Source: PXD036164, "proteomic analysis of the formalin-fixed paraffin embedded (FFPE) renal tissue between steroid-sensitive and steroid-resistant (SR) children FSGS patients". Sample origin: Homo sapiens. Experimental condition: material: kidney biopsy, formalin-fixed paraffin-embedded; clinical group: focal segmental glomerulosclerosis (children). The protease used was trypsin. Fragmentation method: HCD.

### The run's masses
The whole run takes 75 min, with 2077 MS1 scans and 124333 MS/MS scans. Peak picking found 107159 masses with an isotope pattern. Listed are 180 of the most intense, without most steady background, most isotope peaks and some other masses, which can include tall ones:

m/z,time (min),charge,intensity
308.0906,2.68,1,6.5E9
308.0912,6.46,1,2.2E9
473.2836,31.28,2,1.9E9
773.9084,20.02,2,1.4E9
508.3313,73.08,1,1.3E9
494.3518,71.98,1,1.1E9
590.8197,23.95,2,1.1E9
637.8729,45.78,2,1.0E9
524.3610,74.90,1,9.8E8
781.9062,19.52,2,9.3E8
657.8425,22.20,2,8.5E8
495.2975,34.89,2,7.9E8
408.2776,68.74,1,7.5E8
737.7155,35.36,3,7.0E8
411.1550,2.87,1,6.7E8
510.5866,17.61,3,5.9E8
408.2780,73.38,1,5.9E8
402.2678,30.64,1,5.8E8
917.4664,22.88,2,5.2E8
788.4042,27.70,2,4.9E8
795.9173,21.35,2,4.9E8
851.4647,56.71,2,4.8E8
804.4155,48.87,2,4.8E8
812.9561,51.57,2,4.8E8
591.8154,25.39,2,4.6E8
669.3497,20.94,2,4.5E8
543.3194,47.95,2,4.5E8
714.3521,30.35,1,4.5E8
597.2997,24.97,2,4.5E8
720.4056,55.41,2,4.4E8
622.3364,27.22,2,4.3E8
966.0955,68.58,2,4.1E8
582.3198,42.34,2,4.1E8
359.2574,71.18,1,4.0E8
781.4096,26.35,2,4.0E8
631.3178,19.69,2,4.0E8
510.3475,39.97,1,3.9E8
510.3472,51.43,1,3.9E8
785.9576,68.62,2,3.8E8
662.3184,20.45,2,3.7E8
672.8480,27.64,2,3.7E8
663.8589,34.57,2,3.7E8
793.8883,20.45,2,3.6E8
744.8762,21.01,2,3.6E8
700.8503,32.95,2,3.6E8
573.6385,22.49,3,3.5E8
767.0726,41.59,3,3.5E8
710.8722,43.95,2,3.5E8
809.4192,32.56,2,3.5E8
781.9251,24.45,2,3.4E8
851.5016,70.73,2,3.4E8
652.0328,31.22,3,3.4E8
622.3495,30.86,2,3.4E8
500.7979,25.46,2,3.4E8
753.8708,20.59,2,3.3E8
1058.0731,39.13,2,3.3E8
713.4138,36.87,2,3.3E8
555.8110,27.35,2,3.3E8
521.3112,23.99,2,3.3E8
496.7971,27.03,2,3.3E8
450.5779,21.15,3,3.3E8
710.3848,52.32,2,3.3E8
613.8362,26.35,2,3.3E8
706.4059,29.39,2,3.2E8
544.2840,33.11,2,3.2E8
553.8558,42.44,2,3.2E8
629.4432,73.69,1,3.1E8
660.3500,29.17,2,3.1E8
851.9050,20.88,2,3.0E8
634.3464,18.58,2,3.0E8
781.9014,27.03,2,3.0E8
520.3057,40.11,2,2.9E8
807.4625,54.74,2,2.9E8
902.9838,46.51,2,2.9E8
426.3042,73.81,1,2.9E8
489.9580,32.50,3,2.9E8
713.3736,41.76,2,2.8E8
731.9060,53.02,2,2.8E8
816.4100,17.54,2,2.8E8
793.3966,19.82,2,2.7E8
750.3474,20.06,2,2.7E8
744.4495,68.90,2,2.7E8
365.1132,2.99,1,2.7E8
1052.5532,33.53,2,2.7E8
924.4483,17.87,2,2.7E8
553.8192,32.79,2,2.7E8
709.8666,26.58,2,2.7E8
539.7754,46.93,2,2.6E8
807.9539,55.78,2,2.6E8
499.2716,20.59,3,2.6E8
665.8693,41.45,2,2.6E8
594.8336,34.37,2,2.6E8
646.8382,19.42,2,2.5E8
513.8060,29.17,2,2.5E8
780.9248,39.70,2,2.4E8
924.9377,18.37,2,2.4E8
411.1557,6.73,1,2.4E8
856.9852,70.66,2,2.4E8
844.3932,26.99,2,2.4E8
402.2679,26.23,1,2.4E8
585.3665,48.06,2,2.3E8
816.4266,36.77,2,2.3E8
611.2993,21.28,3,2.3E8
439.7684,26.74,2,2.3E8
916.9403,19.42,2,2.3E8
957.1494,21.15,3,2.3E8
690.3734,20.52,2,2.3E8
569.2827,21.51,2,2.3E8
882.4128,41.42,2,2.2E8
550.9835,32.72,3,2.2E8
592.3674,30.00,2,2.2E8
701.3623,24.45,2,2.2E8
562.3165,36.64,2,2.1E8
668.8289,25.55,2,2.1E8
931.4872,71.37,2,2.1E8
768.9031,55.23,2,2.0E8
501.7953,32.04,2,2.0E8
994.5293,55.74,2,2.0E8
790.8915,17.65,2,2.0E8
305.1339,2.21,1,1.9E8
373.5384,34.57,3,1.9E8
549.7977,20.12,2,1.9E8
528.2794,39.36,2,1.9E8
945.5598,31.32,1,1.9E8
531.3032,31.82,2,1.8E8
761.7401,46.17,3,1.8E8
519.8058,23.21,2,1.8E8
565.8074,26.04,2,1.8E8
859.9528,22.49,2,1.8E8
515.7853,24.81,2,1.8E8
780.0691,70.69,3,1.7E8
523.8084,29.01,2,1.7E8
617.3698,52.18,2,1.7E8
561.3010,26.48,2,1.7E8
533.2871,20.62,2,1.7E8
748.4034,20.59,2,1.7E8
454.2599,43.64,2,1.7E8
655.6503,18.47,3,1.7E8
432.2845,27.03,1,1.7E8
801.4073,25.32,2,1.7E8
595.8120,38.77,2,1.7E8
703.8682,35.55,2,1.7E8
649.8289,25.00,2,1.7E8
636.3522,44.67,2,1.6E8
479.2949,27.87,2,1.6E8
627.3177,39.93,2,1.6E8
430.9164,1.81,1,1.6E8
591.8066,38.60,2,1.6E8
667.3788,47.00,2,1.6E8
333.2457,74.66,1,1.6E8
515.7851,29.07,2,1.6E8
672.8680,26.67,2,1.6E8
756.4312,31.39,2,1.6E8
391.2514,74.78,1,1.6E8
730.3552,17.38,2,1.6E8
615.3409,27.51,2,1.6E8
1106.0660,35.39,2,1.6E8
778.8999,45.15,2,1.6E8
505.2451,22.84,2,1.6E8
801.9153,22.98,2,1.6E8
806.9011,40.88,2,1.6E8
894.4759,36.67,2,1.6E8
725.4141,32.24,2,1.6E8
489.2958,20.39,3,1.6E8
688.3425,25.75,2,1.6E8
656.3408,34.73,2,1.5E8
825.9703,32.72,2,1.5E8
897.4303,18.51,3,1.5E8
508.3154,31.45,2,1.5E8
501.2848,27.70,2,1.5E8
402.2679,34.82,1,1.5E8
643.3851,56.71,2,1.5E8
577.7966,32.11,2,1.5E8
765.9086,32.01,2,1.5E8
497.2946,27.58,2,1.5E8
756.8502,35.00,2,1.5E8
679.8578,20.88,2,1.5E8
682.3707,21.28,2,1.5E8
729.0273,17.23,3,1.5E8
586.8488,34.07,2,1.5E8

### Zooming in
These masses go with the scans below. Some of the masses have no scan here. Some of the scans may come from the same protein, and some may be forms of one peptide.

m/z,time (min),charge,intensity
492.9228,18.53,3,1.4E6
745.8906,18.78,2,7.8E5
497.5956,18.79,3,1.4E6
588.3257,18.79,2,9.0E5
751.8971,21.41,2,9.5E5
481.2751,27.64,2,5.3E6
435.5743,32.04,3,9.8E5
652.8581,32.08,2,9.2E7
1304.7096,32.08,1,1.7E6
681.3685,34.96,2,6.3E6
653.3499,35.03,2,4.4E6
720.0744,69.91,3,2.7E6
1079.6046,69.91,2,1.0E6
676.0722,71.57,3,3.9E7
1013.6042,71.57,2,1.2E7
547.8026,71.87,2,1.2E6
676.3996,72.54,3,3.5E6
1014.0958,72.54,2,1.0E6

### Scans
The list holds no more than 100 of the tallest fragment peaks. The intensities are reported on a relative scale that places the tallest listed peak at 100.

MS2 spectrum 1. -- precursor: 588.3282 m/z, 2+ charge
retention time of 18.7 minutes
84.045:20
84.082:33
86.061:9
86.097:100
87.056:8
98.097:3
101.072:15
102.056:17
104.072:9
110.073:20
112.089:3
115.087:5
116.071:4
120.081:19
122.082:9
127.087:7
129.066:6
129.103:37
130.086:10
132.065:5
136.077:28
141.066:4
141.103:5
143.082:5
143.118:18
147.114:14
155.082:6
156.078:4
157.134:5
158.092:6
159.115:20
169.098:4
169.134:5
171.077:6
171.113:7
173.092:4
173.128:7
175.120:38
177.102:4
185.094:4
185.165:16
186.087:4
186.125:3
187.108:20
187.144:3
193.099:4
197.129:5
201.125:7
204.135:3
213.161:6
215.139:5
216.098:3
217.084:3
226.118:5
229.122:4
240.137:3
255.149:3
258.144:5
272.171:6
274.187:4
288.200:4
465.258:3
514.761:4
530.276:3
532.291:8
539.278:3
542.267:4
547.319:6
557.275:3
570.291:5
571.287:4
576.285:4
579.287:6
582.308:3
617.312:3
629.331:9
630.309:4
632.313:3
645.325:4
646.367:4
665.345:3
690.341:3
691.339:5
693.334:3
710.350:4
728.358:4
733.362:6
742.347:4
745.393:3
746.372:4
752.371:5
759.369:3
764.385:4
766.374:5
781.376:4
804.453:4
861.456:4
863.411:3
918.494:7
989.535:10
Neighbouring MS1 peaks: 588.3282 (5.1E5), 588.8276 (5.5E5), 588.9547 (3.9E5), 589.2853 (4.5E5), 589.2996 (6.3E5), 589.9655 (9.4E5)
Interpretation: SVAGGGTVSVSVR - very strong
Annotation: 175.120 y1, 274.187 y2, 547.319 y5, 804.453 y8, 918.494 y10, 989.535 y11, 187.108 b2, 258.144 b3, 629.331 b8, 158.092 y1-NH3, 169.098 b2-H2O, 240.137 b3-H2O, 159.115 a2

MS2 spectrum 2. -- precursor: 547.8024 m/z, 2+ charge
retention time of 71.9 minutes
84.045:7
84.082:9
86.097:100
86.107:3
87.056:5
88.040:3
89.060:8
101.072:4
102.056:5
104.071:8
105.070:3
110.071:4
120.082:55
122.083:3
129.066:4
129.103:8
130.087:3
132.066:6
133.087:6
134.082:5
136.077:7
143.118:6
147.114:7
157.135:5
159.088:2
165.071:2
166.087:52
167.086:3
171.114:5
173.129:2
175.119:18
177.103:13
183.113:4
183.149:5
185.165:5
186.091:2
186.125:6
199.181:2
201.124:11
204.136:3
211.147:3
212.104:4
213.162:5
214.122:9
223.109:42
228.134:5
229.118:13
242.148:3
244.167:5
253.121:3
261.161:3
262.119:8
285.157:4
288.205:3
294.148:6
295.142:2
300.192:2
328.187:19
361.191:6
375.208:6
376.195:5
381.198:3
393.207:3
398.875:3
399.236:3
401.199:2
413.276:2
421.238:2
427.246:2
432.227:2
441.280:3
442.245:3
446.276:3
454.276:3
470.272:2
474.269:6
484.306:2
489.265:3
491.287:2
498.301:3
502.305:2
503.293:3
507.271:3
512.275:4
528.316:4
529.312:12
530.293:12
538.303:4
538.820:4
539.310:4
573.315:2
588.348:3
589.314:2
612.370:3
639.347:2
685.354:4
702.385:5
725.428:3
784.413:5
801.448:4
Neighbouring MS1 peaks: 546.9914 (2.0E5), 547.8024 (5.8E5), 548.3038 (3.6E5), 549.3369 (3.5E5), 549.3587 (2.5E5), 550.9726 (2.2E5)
Interpretation: LDVLFNVAGF - very strong
Annotation: 166.087 y1, 223.109 y2, 294.148 y3, 393.207 y4, 229.118 b2, 328.187 b3, 588.348 b5, 702.385 b6, 801.448 b7, 685.354 b6-NH3, 784.413 b7-NH3, 201.124 a2, 300.192 a3, 101.072 internal-AG-CO, 129.066 internal-AG, 143.118 internal-VA-CO, 171.114 internal-VA, 185.165 internal-VL-CO, 213.162 internal-VL, 228.134 internal-VAG, 261.161 internal-LF, 262.119 internal-FN, 285.157 internal-NVA, 361.191 internal-FNV, 432.227 internal-FNVA, 474.269 internal-VLFN, 86.097 immonium L/I, 87.056 immonium N, 88.040 immonium D, 120.082 immonium F

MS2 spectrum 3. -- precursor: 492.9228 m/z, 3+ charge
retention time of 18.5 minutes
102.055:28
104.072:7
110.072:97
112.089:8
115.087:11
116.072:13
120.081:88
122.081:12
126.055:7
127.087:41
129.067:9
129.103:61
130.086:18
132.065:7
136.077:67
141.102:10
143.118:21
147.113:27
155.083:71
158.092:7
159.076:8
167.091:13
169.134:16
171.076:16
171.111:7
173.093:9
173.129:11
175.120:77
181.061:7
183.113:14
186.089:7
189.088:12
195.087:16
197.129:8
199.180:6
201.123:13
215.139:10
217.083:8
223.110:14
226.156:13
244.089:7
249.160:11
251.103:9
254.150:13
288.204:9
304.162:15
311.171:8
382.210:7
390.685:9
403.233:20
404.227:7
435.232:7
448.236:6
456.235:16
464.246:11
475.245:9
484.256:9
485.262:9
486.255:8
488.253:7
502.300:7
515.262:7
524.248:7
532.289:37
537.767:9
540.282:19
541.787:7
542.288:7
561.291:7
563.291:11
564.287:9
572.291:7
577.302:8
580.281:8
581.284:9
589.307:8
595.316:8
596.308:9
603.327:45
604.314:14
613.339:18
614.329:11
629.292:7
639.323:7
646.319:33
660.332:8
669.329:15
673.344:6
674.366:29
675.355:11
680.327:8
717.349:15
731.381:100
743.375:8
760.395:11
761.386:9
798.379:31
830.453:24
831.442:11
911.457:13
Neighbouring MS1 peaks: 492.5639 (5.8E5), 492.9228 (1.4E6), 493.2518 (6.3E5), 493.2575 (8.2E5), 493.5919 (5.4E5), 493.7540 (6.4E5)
Interpretation: KQIDQFANEVER - very strong
Annotation: 175.120 y1, 304.162 y2, 403.233 y3, 646.319 y5, 717.349 y6, 613.339 b5, 760.395 b6, 831.442 b7, 537.767 b9++, 158.092 y1-NH3, 629.292 y5-NH3, 595.316 b5-H2O, 596.308 b5-NH3, 743.375 b6-NH3, 464.246 b8-H2O++, 102.055 immonium E, 112.089 immonium R-NH3, 120.081 immonium F

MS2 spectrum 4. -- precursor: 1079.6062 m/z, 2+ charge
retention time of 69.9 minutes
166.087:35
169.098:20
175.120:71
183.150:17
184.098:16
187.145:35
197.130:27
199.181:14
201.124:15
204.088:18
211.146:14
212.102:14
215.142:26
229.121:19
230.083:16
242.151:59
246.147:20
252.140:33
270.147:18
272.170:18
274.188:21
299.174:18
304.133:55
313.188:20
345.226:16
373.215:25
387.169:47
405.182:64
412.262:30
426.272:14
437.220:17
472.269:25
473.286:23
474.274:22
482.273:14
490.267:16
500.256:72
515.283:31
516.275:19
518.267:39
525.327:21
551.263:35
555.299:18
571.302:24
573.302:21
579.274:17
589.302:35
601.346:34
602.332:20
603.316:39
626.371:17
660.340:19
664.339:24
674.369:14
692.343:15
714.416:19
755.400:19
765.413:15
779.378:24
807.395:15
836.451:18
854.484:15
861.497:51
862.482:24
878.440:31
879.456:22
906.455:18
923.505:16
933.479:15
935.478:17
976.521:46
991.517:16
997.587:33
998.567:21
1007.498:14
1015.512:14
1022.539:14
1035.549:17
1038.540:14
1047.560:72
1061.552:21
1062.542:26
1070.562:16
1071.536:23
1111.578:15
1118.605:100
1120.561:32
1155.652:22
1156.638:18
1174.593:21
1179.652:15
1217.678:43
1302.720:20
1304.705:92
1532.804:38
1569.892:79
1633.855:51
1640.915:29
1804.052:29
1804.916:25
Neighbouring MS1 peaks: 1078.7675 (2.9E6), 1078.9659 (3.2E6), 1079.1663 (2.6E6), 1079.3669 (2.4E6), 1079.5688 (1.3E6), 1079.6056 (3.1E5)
Interpretation: AAVIGLTK(+100.02)SVAADFIQQGIR - strong
Annotation: 175.120 y1, 345.226 y3, 473.286 y4, 601.346 y5, 714.416 y6, 861.497 y7, 976.521 y8, 1047.560 y9, 1118.605 y10, 1217.678 y11, 1304.705 y12, 1532.804 y13, 1633.855 y14, 242.151 b3, 412.262 b5, 1035.549 y19-NH3++, 299.174 internal-QGI, 405.182 internal-AADF

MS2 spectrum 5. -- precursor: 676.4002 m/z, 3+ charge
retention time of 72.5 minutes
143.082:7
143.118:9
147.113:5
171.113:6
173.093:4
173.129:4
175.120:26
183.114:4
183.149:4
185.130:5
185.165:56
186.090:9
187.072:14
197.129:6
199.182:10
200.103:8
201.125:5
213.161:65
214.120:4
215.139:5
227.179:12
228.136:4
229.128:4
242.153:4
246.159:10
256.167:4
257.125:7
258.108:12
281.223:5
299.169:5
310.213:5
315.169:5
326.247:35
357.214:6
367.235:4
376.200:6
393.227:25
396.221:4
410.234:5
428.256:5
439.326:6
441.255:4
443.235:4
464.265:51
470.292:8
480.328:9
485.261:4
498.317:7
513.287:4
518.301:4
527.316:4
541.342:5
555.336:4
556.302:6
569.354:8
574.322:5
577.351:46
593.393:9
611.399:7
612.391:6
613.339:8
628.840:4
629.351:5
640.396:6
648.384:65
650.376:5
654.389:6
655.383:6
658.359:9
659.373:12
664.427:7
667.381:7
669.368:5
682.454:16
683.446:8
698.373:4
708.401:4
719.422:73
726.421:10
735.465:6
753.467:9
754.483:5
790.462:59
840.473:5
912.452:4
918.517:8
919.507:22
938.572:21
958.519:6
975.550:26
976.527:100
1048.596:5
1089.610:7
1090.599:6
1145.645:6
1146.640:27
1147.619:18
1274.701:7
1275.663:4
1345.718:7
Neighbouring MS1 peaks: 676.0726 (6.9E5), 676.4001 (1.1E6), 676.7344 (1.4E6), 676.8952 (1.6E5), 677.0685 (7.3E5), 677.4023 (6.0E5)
Interpretation: VIILTAAAQGIGQ(+0.98)AAALAFAR - very strong
Annotation: 175.120 y1, 246.159 y2, 393.227 y3, 464.265 y4, 577.351 y5, 648.384 y6, 719.422 y7, 790.462 y8, 919.507 y9, 976.527 y10, 1089.610 y11, 1146.640 y12, 1274.701 y13, 1345.718 y14, 213.161 b2, 326.247 b3, 439.326 b4, 682.454 b7, 938.572 b10, 229.128 y2-NH3, 376.200 y3-NH3, 185.165 a2, 143.082 internal-AA, 143.118 internal-GI-CO, 171.113 internal-GI, 173.093 internal-TA, 185.130 internal-AL, 186.090 internal-QG, 187.072 internal-GQ(+0.98), 197.129 internal-LT-H2O, 199.182 internal-II-CO, 200.103 internal-AQ, 214.120 internal-AAA, 215.139 internal-LT, 227.179 internal-II, 228.136 internal-GIG, 256.167 internal-AAL, 257.125 internal-AQG, 258.108 internal-GQ(+0.98)A, 315.169 internal-TAAA, 357.214 internal-LTAA

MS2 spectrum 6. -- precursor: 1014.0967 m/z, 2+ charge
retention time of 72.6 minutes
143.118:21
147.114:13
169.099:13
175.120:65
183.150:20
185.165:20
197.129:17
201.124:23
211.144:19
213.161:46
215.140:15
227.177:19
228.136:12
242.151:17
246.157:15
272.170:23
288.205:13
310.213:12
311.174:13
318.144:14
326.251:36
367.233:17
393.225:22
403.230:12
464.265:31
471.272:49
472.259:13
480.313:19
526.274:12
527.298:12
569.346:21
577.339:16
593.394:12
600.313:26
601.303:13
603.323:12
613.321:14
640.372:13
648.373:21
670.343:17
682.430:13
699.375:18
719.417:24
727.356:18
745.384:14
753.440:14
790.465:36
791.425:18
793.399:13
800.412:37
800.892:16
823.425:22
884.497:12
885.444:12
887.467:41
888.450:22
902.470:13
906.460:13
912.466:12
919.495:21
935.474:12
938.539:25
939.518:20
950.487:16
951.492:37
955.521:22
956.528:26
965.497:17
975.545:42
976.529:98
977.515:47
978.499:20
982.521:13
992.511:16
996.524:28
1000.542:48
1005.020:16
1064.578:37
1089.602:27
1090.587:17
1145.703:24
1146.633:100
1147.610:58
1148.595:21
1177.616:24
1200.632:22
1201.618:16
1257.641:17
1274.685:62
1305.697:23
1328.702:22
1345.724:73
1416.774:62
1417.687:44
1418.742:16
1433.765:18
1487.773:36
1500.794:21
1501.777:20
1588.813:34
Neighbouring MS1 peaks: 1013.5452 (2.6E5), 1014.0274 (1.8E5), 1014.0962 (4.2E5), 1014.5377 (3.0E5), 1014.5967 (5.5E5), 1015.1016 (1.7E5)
Same neutral mass as scan 5, in a different charge state and at about the same time. Shared peaks include that scan's y7, y8, y9, y10, y11, y12, y13 and y14.
Interpretation: VIILTAAAQGIGQ(+0.98)AAALAFAR - very strong
Annotation: 175.120 y1, 246.157 y2, 393.225 y3, 464.265 y4, 577.339 y5, 648.373 y6, 719.417 y7, 790.465 y8, 919.495 y9, 976.529 y10, 1089.602 y11, 1146.633 y12, 1274.685 y13, 1345.724 y14, 1416.774 y15, 1487.773 y16, 1588.813 y17, 213.161 b2, 902.470 y9-NH3, 1257.641 y13-NH3, 1328.702 y14-NH3, 593.394 b6-H2O, 185.165 a2, 228.136 internal-GIG

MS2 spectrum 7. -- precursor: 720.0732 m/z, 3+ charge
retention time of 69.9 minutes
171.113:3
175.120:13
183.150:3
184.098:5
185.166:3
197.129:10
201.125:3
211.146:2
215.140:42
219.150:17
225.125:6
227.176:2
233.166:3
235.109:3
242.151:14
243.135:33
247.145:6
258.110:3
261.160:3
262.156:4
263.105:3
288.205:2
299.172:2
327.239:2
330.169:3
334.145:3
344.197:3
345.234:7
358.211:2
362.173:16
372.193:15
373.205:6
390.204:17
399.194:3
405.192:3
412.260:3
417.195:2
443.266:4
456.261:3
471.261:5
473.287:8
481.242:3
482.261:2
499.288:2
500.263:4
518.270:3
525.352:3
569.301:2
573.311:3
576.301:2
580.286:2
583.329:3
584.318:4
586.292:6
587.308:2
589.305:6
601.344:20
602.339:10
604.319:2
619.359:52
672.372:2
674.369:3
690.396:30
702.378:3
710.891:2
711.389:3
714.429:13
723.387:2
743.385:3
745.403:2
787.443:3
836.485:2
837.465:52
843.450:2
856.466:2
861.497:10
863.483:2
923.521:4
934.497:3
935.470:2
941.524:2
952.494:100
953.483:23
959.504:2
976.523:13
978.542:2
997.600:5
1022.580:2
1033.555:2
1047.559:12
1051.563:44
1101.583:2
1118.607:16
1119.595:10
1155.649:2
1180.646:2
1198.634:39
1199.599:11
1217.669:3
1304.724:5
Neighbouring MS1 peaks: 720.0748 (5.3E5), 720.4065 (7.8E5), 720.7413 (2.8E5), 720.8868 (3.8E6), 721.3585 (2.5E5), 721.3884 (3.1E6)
Same neutral mass as scan 4, at another charge and at about the same time. Shared peaks include that scan's y4, y5, y6, y7, y8, y9, y10 and y11.
Interpretation: AAVIGLTK(+100.02)SVAADFIQQGIR - strong
Annotation: 175.120 y1, 288.205 y2, 473.287 y4, 601.344 y5, 714.429 y6, 861.497 y7, 976.523 y8, 1047.559 y9, 1118.607 y10, 1217.669 y11, 242.151 b3, 412.260 b5, 941.524 b9, 471.261 b9++, 843.450 b16++, 456.261 y4-NH3, 584.318 y5-NH3, 959.504 y8-NH3, 1101.583 y10-NH3, 836.485 b8-H2O, 837.465 b8-NH3, 923.521 b9-H2O, 1022.580 b10-H2O, 583.329 b12-NH3++, 258.110 internal-AAD, 299.172 internal-QGI

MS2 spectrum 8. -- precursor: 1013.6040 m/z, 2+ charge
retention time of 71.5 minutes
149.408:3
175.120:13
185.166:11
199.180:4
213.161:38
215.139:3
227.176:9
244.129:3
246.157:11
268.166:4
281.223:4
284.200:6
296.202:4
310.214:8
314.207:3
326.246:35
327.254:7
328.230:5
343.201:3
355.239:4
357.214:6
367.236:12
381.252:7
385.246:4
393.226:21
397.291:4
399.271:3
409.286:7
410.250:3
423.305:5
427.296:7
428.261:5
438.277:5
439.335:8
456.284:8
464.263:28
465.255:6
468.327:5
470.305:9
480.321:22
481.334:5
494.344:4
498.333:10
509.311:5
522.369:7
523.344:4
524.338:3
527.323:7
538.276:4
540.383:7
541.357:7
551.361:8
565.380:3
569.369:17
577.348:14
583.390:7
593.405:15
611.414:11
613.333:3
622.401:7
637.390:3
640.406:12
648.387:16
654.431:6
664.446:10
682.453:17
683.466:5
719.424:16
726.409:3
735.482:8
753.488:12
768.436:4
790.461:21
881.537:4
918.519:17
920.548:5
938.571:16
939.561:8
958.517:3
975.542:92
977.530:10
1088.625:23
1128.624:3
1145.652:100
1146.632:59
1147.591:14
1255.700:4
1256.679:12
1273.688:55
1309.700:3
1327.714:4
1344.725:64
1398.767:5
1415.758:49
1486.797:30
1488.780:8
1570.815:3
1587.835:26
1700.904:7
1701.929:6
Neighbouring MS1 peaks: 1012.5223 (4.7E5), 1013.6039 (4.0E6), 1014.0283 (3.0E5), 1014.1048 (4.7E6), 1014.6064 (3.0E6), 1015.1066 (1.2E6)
Relative to scan 5, the neutral mass is about 0.99 Da lighter. Recurring here: that scan's y1, y2, y3, y4, y5, y6, y7 and y8. Shifted by that mass: that scan's y9 to 918.519, y10 to 975.542, y11 to 1088.625, y12 to 1145.652.
Interpretation: VIILTAAAQGIGQAAALAFAR - very strong
Annotation: 175.120 y1, 246.157 y2, 393.226 y3, 464.263 y4, 577.348 y5, 648.387 y6, 719.424 y7, 790.461 y8, 918.519 y9, 975.542 y10, 1088.625 y11, 1145.652 y12, 213.161 b2, 326.246 b3, 540.383 b5, 611.414 b6, 682.453 b7, 753.488 b8, 938.571 b10, 958.517 y10-NH3, 1128.624 y12-NH3, 1256.679 y13-NH3, 1327.714 y14-NH3, 522.369 b5-H2O, 593.405 b6-H2O, 664.446 b7-H2O, 735.482 b8-H2O, 185.166 a2, 199.180 internal-II-CO, 215.139 internal-LT, 227.176 internal-II, 244.129 internal-TAA, 357.214 internal-LTAA

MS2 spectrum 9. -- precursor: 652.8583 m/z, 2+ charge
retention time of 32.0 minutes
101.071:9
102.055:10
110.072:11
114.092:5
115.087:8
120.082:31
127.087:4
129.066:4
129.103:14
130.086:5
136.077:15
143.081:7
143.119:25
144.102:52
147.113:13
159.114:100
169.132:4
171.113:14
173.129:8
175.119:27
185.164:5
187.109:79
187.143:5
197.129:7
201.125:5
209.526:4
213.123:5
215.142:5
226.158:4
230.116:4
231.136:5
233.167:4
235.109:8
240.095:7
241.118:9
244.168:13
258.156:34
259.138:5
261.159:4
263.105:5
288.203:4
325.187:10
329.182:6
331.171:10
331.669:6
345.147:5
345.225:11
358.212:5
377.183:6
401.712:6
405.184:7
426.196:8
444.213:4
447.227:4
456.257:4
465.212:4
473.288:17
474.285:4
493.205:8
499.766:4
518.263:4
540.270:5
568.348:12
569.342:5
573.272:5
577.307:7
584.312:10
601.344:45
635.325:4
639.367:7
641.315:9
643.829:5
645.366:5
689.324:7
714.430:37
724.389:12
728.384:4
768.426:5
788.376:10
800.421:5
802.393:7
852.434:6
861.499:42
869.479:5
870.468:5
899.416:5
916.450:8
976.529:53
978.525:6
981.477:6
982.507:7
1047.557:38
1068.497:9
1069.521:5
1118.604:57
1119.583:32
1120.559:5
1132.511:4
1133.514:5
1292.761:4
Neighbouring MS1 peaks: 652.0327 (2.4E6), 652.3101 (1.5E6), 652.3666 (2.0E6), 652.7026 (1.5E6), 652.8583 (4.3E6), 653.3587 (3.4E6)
Compared with scan 7, this peptide measures about 853.50 Da lighter. Recurring here: scan 7's y2, y4, y5, y6, y7, y8, y9 and y10.
Interpretation: SVAADFIQQGIR - very strong
Annotation: 175.119 y1, 288.203 y2, 345.225 y3, 473.288 y4, 601.344 y5, 714.430 y6, 861.499 y7, 976.529 y8, 1047.557 y9, 1118.604 y10, 187.109 b2, 329.182 b4, 444.213 b5, 456.257 y4-NH3, 584.312 y5-NH3, 426.196 b5-H2O, 573.272 b6-H2O, 159.114 a2, 115.087 internal-AA-CO, 143.081 internal-AA, 143.119 internal-VA-CO, 171.113 internal-VA, 233.167 internal-FI-CO, 235.109 internal-DF-CO, 261.159 internal-FI, 263.105 internal-DF, 447.227 internal-ADFI, 101.071 immonium Q, 120.082 immonium F

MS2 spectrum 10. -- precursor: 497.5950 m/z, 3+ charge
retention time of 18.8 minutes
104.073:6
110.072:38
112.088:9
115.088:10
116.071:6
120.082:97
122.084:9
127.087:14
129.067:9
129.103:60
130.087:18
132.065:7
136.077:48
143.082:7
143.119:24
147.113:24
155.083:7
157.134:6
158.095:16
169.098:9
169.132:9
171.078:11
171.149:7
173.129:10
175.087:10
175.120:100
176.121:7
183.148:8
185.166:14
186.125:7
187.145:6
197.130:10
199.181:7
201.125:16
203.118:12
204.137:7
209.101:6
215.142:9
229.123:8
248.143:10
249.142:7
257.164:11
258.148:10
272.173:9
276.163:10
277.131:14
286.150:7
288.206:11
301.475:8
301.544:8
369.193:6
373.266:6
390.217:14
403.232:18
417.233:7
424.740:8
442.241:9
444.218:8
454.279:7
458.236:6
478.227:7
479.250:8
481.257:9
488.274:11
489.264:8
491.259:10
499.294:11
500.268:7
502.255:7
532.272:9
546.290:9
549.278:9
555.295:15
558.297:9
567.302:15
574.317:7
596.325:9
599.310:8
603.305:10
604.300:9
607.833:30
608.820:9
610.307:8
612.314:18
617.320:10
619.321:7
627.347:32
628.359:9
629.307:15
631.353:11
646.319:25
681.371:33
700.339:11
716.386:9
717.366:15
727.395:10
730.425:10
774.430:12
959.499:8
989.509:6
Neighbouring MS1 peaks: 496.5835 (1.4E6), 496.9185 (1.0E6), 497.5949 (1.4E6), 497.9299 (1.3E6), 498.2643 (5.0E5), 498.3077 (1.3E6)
Interpretation: no peptide assigned

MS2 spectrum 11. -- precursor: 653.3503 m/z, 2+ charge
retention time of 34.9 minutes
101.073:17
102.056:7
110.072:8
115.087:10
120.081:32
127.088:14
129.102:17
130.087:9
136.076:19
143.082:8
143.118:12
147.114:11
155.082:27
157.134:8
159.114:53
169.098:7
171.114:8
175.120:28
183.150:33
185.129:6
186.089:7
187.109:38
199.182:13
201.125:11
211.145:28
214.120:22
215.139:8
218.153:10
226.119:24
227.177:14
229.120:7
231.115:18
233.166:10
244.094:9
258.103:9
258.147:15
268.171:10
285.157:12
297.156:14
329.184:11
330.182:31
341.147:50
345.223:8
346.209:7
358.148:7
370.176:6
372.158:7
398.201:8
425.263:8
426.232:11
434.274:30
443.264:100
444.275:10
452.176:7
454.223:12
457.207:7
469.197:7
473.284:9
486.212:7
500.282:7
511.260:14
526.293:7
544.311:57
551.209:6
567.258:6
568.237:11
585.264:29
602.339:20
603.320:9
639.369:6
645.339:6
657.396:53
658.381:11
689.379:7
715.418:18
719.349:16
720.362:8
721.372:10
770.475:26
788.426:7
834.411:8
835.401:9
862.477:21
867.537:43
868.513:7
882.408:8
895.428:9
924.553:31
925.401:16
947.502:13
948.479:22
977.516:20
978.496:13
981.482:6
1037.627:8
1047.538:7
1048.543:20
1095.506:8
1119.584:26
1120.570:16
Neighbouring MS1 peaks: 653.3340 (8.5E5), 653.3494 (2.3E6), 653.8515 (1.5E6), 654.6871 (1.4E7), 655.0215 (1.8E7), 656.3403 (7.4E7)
Against scan 9, the neutral mass is about 0.98 Da heavier. Recurring here: that scan's b2, b4, y1, y3 and y4. Moved by the same mass: scan 9's y5 to 602.339, y6 to 715.418, y7 to 862.477, y8 to 977.516, y9 to 1048.543.
Interpretation: SVAADFIQ(+0.98)QGIR - strong; else SVAADFIQQ(+0.98)GIR - very weak
Positional isomers that this scan does not fully resolve.
Annotation for the first candidate: 175.120 y1, 345.223 y3, 473.284 y4, 602.339 y5, 715.418 y6, 862.477 y7, 977.516 y8, 1048.543 y9, 1119.584 y10, 187.109 b2, 258.147 b3, 329.184 b4, 169.098 b2-H2O, 159.114 a2, 101.073 immonium Q, 120.081 immonium F

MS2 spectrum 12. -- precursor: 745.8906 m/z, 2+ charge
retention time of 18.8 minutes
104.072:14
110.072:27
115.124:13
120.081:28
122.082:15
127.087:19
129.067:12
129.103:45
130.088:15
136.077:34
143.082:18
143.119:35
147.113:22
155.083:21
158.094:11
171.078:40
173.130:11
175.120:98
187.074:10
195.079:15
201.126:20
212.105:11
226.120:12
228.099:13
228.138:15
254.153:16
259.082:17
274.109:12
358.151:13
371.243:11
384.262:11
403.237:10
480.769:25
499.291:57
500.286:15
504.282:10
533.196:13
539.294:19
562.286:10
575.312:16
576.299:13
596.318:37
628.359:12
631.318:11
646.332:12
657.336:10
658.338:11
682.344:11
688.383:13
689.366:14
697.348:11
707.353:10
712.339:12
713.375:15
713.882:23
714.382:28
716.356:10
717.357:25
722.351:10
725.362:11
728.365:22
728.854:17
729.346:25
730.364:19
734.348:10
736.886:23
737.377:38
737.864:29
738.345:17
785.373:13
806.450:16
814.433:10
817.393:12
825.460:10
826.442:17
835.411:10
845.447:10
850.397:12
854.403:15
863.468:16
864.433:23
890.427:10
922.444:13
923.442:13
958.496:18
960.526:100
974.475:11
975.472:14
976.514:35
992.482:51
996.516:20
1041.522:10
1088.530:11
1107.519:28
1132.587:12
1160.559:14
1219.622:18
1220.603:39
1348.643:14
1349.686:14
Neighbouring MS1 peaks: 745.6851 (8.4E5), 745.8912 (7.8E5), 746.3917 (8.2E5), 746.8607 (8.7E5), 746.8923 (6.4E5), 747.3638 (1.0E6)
Against scan 3, the neutral mass is about 14.02 Da heavier. Recurring here: scan 3's y1, y3, y5 and y6. Moved by the same mass: scan 3's b7 to 845.447.
Interpretation: K(+14.02)QIDQFANEVER - strong
Annotation: 175.120 y1, 403.237 y3, 646.332 y5, 717.357 y6, 864.433 y7, 992.482 y8, 1107.519 y9, 1220.603 y10, 1348.643 y11, 384.262 b3, 499.291 b4, 845.447 b7, 1088.530 b9, 158.094 y1-NH3, 974.475 y8-H2O, 975.472 y8-NH3, 254.153 b2-NH3, 115.124 a1, 736.886 parent-H2O++, 737.377 parent-NH3++, 120.081 immonium F

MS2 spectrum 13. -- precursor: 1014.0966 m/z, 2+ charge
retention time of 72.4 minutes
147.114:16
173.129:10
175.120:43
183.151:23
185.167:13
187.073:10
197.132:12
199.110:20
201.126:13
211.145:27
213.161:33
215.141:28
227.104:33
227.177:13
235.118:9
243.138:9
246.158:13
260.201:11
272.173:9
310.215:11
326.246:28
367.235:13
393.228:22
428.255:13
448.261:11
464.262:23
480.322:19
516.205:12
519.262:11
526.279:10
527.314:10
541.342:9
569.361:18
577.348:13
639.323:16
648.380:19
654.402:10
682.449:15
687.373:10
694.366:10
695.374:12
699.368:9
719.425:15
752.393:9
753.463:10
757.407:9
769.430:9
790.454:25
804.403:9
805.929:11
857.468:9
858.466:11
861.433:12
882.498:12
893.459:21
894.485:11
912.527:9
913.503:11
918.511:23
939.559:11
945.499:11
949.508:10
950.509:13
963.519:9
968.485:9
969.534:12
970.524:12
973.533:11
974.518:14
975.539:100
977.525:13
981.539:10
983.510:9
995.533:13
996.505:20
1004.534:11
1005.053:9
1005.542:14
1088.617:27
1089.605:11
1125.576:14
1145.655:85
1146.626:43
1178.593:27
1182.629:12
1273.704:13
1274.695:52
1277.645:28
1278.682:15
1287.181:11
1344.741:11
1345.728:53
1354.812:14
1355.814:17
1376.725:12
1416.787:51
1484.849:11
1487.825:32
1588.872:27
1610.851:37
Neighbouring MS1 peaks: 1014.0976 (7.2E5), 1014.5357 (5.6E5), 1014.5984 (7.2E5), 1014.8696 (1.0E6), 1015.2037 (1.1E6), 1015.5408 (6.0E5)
The same neutral mass as scan 5, at another charge and at about the same time. A modification may sit on another residue here, which would move the fragments between the two sites. Recurring here: that scan's y3, y4, y5, y6, y7, y8, y13 and y14.
Interpretation: VIILTAAAQ(+0.98)GIGQAAALAFAR - very strong
Annotation: 175.120 y1, 246.158 y2, 393.228 y3, 464.262 y4, 577.348 y5, 648.380 y6, 719.425 y7, 790.454 y8, 918.511 y9, 975.539 y10, 1088.617 y11, 1145.655 y12, 1274.695 y13, 1345.728 y14, 1416.787 y15, 1487.825 y16, 1588.872 y17, 213.161 b2, 326.246 b3, 682.449 b7, 939.559 b10, 185.167 a2, 187.073 internal-Q(+0.98)G, 197.132 internal-LT-H2O, 215.141 internal-LT, 227.177 internal-II

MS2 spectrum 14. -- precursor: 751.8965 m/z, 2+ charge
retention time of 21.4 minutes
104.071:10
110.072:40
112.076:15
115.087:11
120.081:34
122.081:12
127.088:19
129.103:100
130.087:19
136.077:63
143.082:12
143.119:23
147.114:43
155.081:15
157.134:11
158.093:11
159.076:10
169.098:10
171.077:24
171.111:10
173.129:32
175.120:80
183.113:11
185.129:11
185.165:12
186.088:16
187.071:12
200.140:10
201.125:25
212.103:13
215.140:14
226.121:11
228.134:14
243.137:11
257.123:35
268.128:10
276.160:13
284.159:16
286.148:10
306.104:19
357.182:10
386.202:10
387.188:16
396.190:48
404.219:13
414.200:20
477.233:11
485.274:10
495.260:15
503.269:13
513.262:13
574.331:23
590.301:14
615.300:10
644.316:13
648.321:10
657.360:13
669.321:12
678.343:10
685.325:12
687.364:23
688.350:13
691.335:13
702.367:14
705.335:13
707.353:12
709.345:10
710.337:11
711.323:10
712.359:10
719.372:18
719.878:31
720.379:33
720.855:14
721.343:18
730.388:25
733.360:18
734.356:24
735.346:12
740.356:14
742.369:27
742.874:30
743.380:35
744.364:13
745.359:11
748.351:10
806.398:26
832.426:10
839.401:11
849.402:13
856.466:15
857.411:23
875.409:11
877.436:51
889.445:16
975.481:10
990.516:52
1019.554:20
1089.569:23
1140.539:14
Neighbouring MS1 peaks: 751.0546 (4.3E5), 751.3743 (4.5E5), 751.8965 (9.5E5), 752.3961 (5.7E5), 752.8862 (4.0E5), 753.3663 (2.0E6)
Interpretation: EGAK(+27.99)VIATDINESK - moderate; else (+27.99)-EGAKVIATDINESK - very weak
Positional isomers that this scan does not fully resolve.
Annotation for the first candidate: 147.114 y1, 477.233 y4, 705.335 y6, 806.398 y7, 877.436 y8, 990.516 y9, 1089.569 y10, 687.364 y13++, 187.071 b2, 414.200 b4, 513.262 b5, 129.103 y1-H2O, 130.087 y1-NH3, 396.190 b4-H2O, 495.260 b5-H2O, 159.076 a2, 485.274 a5, 742.874 parent-H2O++, 743.380 parent-NH3++

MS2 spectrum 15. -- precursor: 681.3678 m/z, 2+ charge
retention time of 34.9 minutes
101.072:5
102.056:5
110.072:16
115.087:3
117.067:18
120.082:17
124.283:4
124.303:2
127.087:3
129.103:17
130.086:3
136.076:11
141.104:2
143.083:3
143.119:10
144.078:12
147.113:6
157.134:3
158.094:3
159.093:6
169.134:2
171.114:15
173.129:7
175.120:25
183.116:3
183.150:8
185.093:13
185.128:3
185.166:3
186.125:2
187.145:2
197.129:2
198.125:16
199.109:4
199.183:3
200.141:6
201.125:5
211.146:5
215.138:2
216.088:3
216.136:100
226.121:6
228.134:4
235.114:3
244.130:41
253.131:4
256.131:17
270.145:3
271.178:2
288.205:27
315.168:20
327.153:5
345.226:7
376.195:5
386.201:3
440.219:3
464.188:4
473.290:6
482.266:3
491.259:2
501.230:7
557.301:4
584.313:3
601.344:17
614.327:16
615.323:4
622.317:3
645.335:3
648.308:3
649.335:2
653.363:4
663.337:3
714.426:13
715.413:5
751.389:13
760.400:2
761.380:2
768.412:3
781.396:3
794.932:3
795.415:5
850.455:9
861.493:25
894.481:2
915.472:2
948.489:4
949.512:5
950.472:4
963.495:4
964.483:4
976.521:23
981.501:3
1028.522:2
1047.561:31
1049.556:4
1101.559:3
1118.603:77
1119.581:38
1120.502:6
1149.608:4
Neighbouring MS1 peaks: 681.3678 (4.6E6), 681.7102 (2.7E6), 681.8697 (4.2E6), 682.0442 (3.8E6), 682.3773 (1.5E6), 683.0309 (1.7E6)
Against scan 9, the neutral mass is about 57.02 Da heavier. The peaks in common include that scan's y3, y4, y5, y6, y7, y8, y9 and y10. Moved by the same mass: that scan's b2 to 244.130, b4 to 386.201, b5 to 501.230.
Interpretation: (+57.02)-SVAADFIQQGIR - moderate
Annotation: 175.120 y1, 288.205 y2, 345.226 y3, 473.290 y4, 601.344 y5, 714.426 y6, 861.493 y7, 976.521 y8, 1047.561 y9, 1118.603 y10, 244.130 b2, 315.168 b3, 386.201 b4, 501.230 b5, 648.308 b6, 761.380 b7, 158.094 y1-NH3, 271.178 y2-NH3, 584.313 y5-NH3, 1101.559 y10-NH3, 226.121 b2-H2O, 117.067 a1, 216.136 a2, 115.087 internal-AA-CO, 143.083 internal-AA, 143.119 internal-VA-CO, 171.114 internal-VA, 101.072 immonium Q, 120.082 immonium F

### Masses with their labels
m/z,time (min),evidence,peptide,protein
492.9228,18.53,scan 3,KQIDQFANEVER,BDH2
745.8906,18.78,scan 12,K(+14.02)QIDQFANEVER,BDH2
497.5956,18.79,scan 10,unassigned,-
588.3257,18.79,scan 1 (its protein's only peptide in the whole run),SVAGGGTVSVSVR,RNF146 (rests on one peptide)
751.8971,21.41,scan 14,EGAK(+27.99)VIATDINESK (site uncertain),BDH2
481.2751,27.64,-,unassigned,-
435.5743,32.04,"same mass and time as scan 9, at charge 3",SVAADFIQQGIR,BDH2
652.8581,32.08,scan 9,SVAADFIQQGIR,BDH2
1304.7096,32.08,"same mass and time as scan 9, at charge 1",SVAADFIQQGIR,BDH2
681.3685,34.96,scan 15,(+57.02)-SVAADFIQQGIR (uncertain),"BDH2, if the peptide is right"
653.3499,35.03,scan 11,SVAADFIQ(+0.98)QGIR (site uncertain),BDH2
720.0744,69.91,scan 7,AAVIGLTK(+100.02)SVAADFIQQGIR,BDH2
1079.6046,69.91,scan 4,AAVIGLTK(+100.02)SVAADFIQQGIR,BDH2
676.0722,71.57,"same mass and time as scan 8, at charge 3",VIILTAAAQGIGQAAALAFAR,BDH2
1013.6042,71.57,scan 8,VIILTAAAQGIGQAAALAFAR,BDH2
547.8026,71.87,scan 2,LDVLFNVAGF,BDH2
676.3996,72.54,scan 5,VIILTAAAQGIGQ(+0.98)AAALAFAR,BDH2
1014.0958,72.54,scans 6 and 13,VIILTAAAQGIGQ(+0.98)AAALAFAR,BDH2

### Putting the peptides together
- Scans 2, 3, 4, 5, 6, 7, 8, 9, 11, 12, 13 and 14: 6 peptides of Dehydrogenase/reductase SDR family member 6 (BDH2, Q9BUT1). These scans cover residues 8-42, 63-84 and 152-171 of its 245 residues. Scan 15 may belong here too.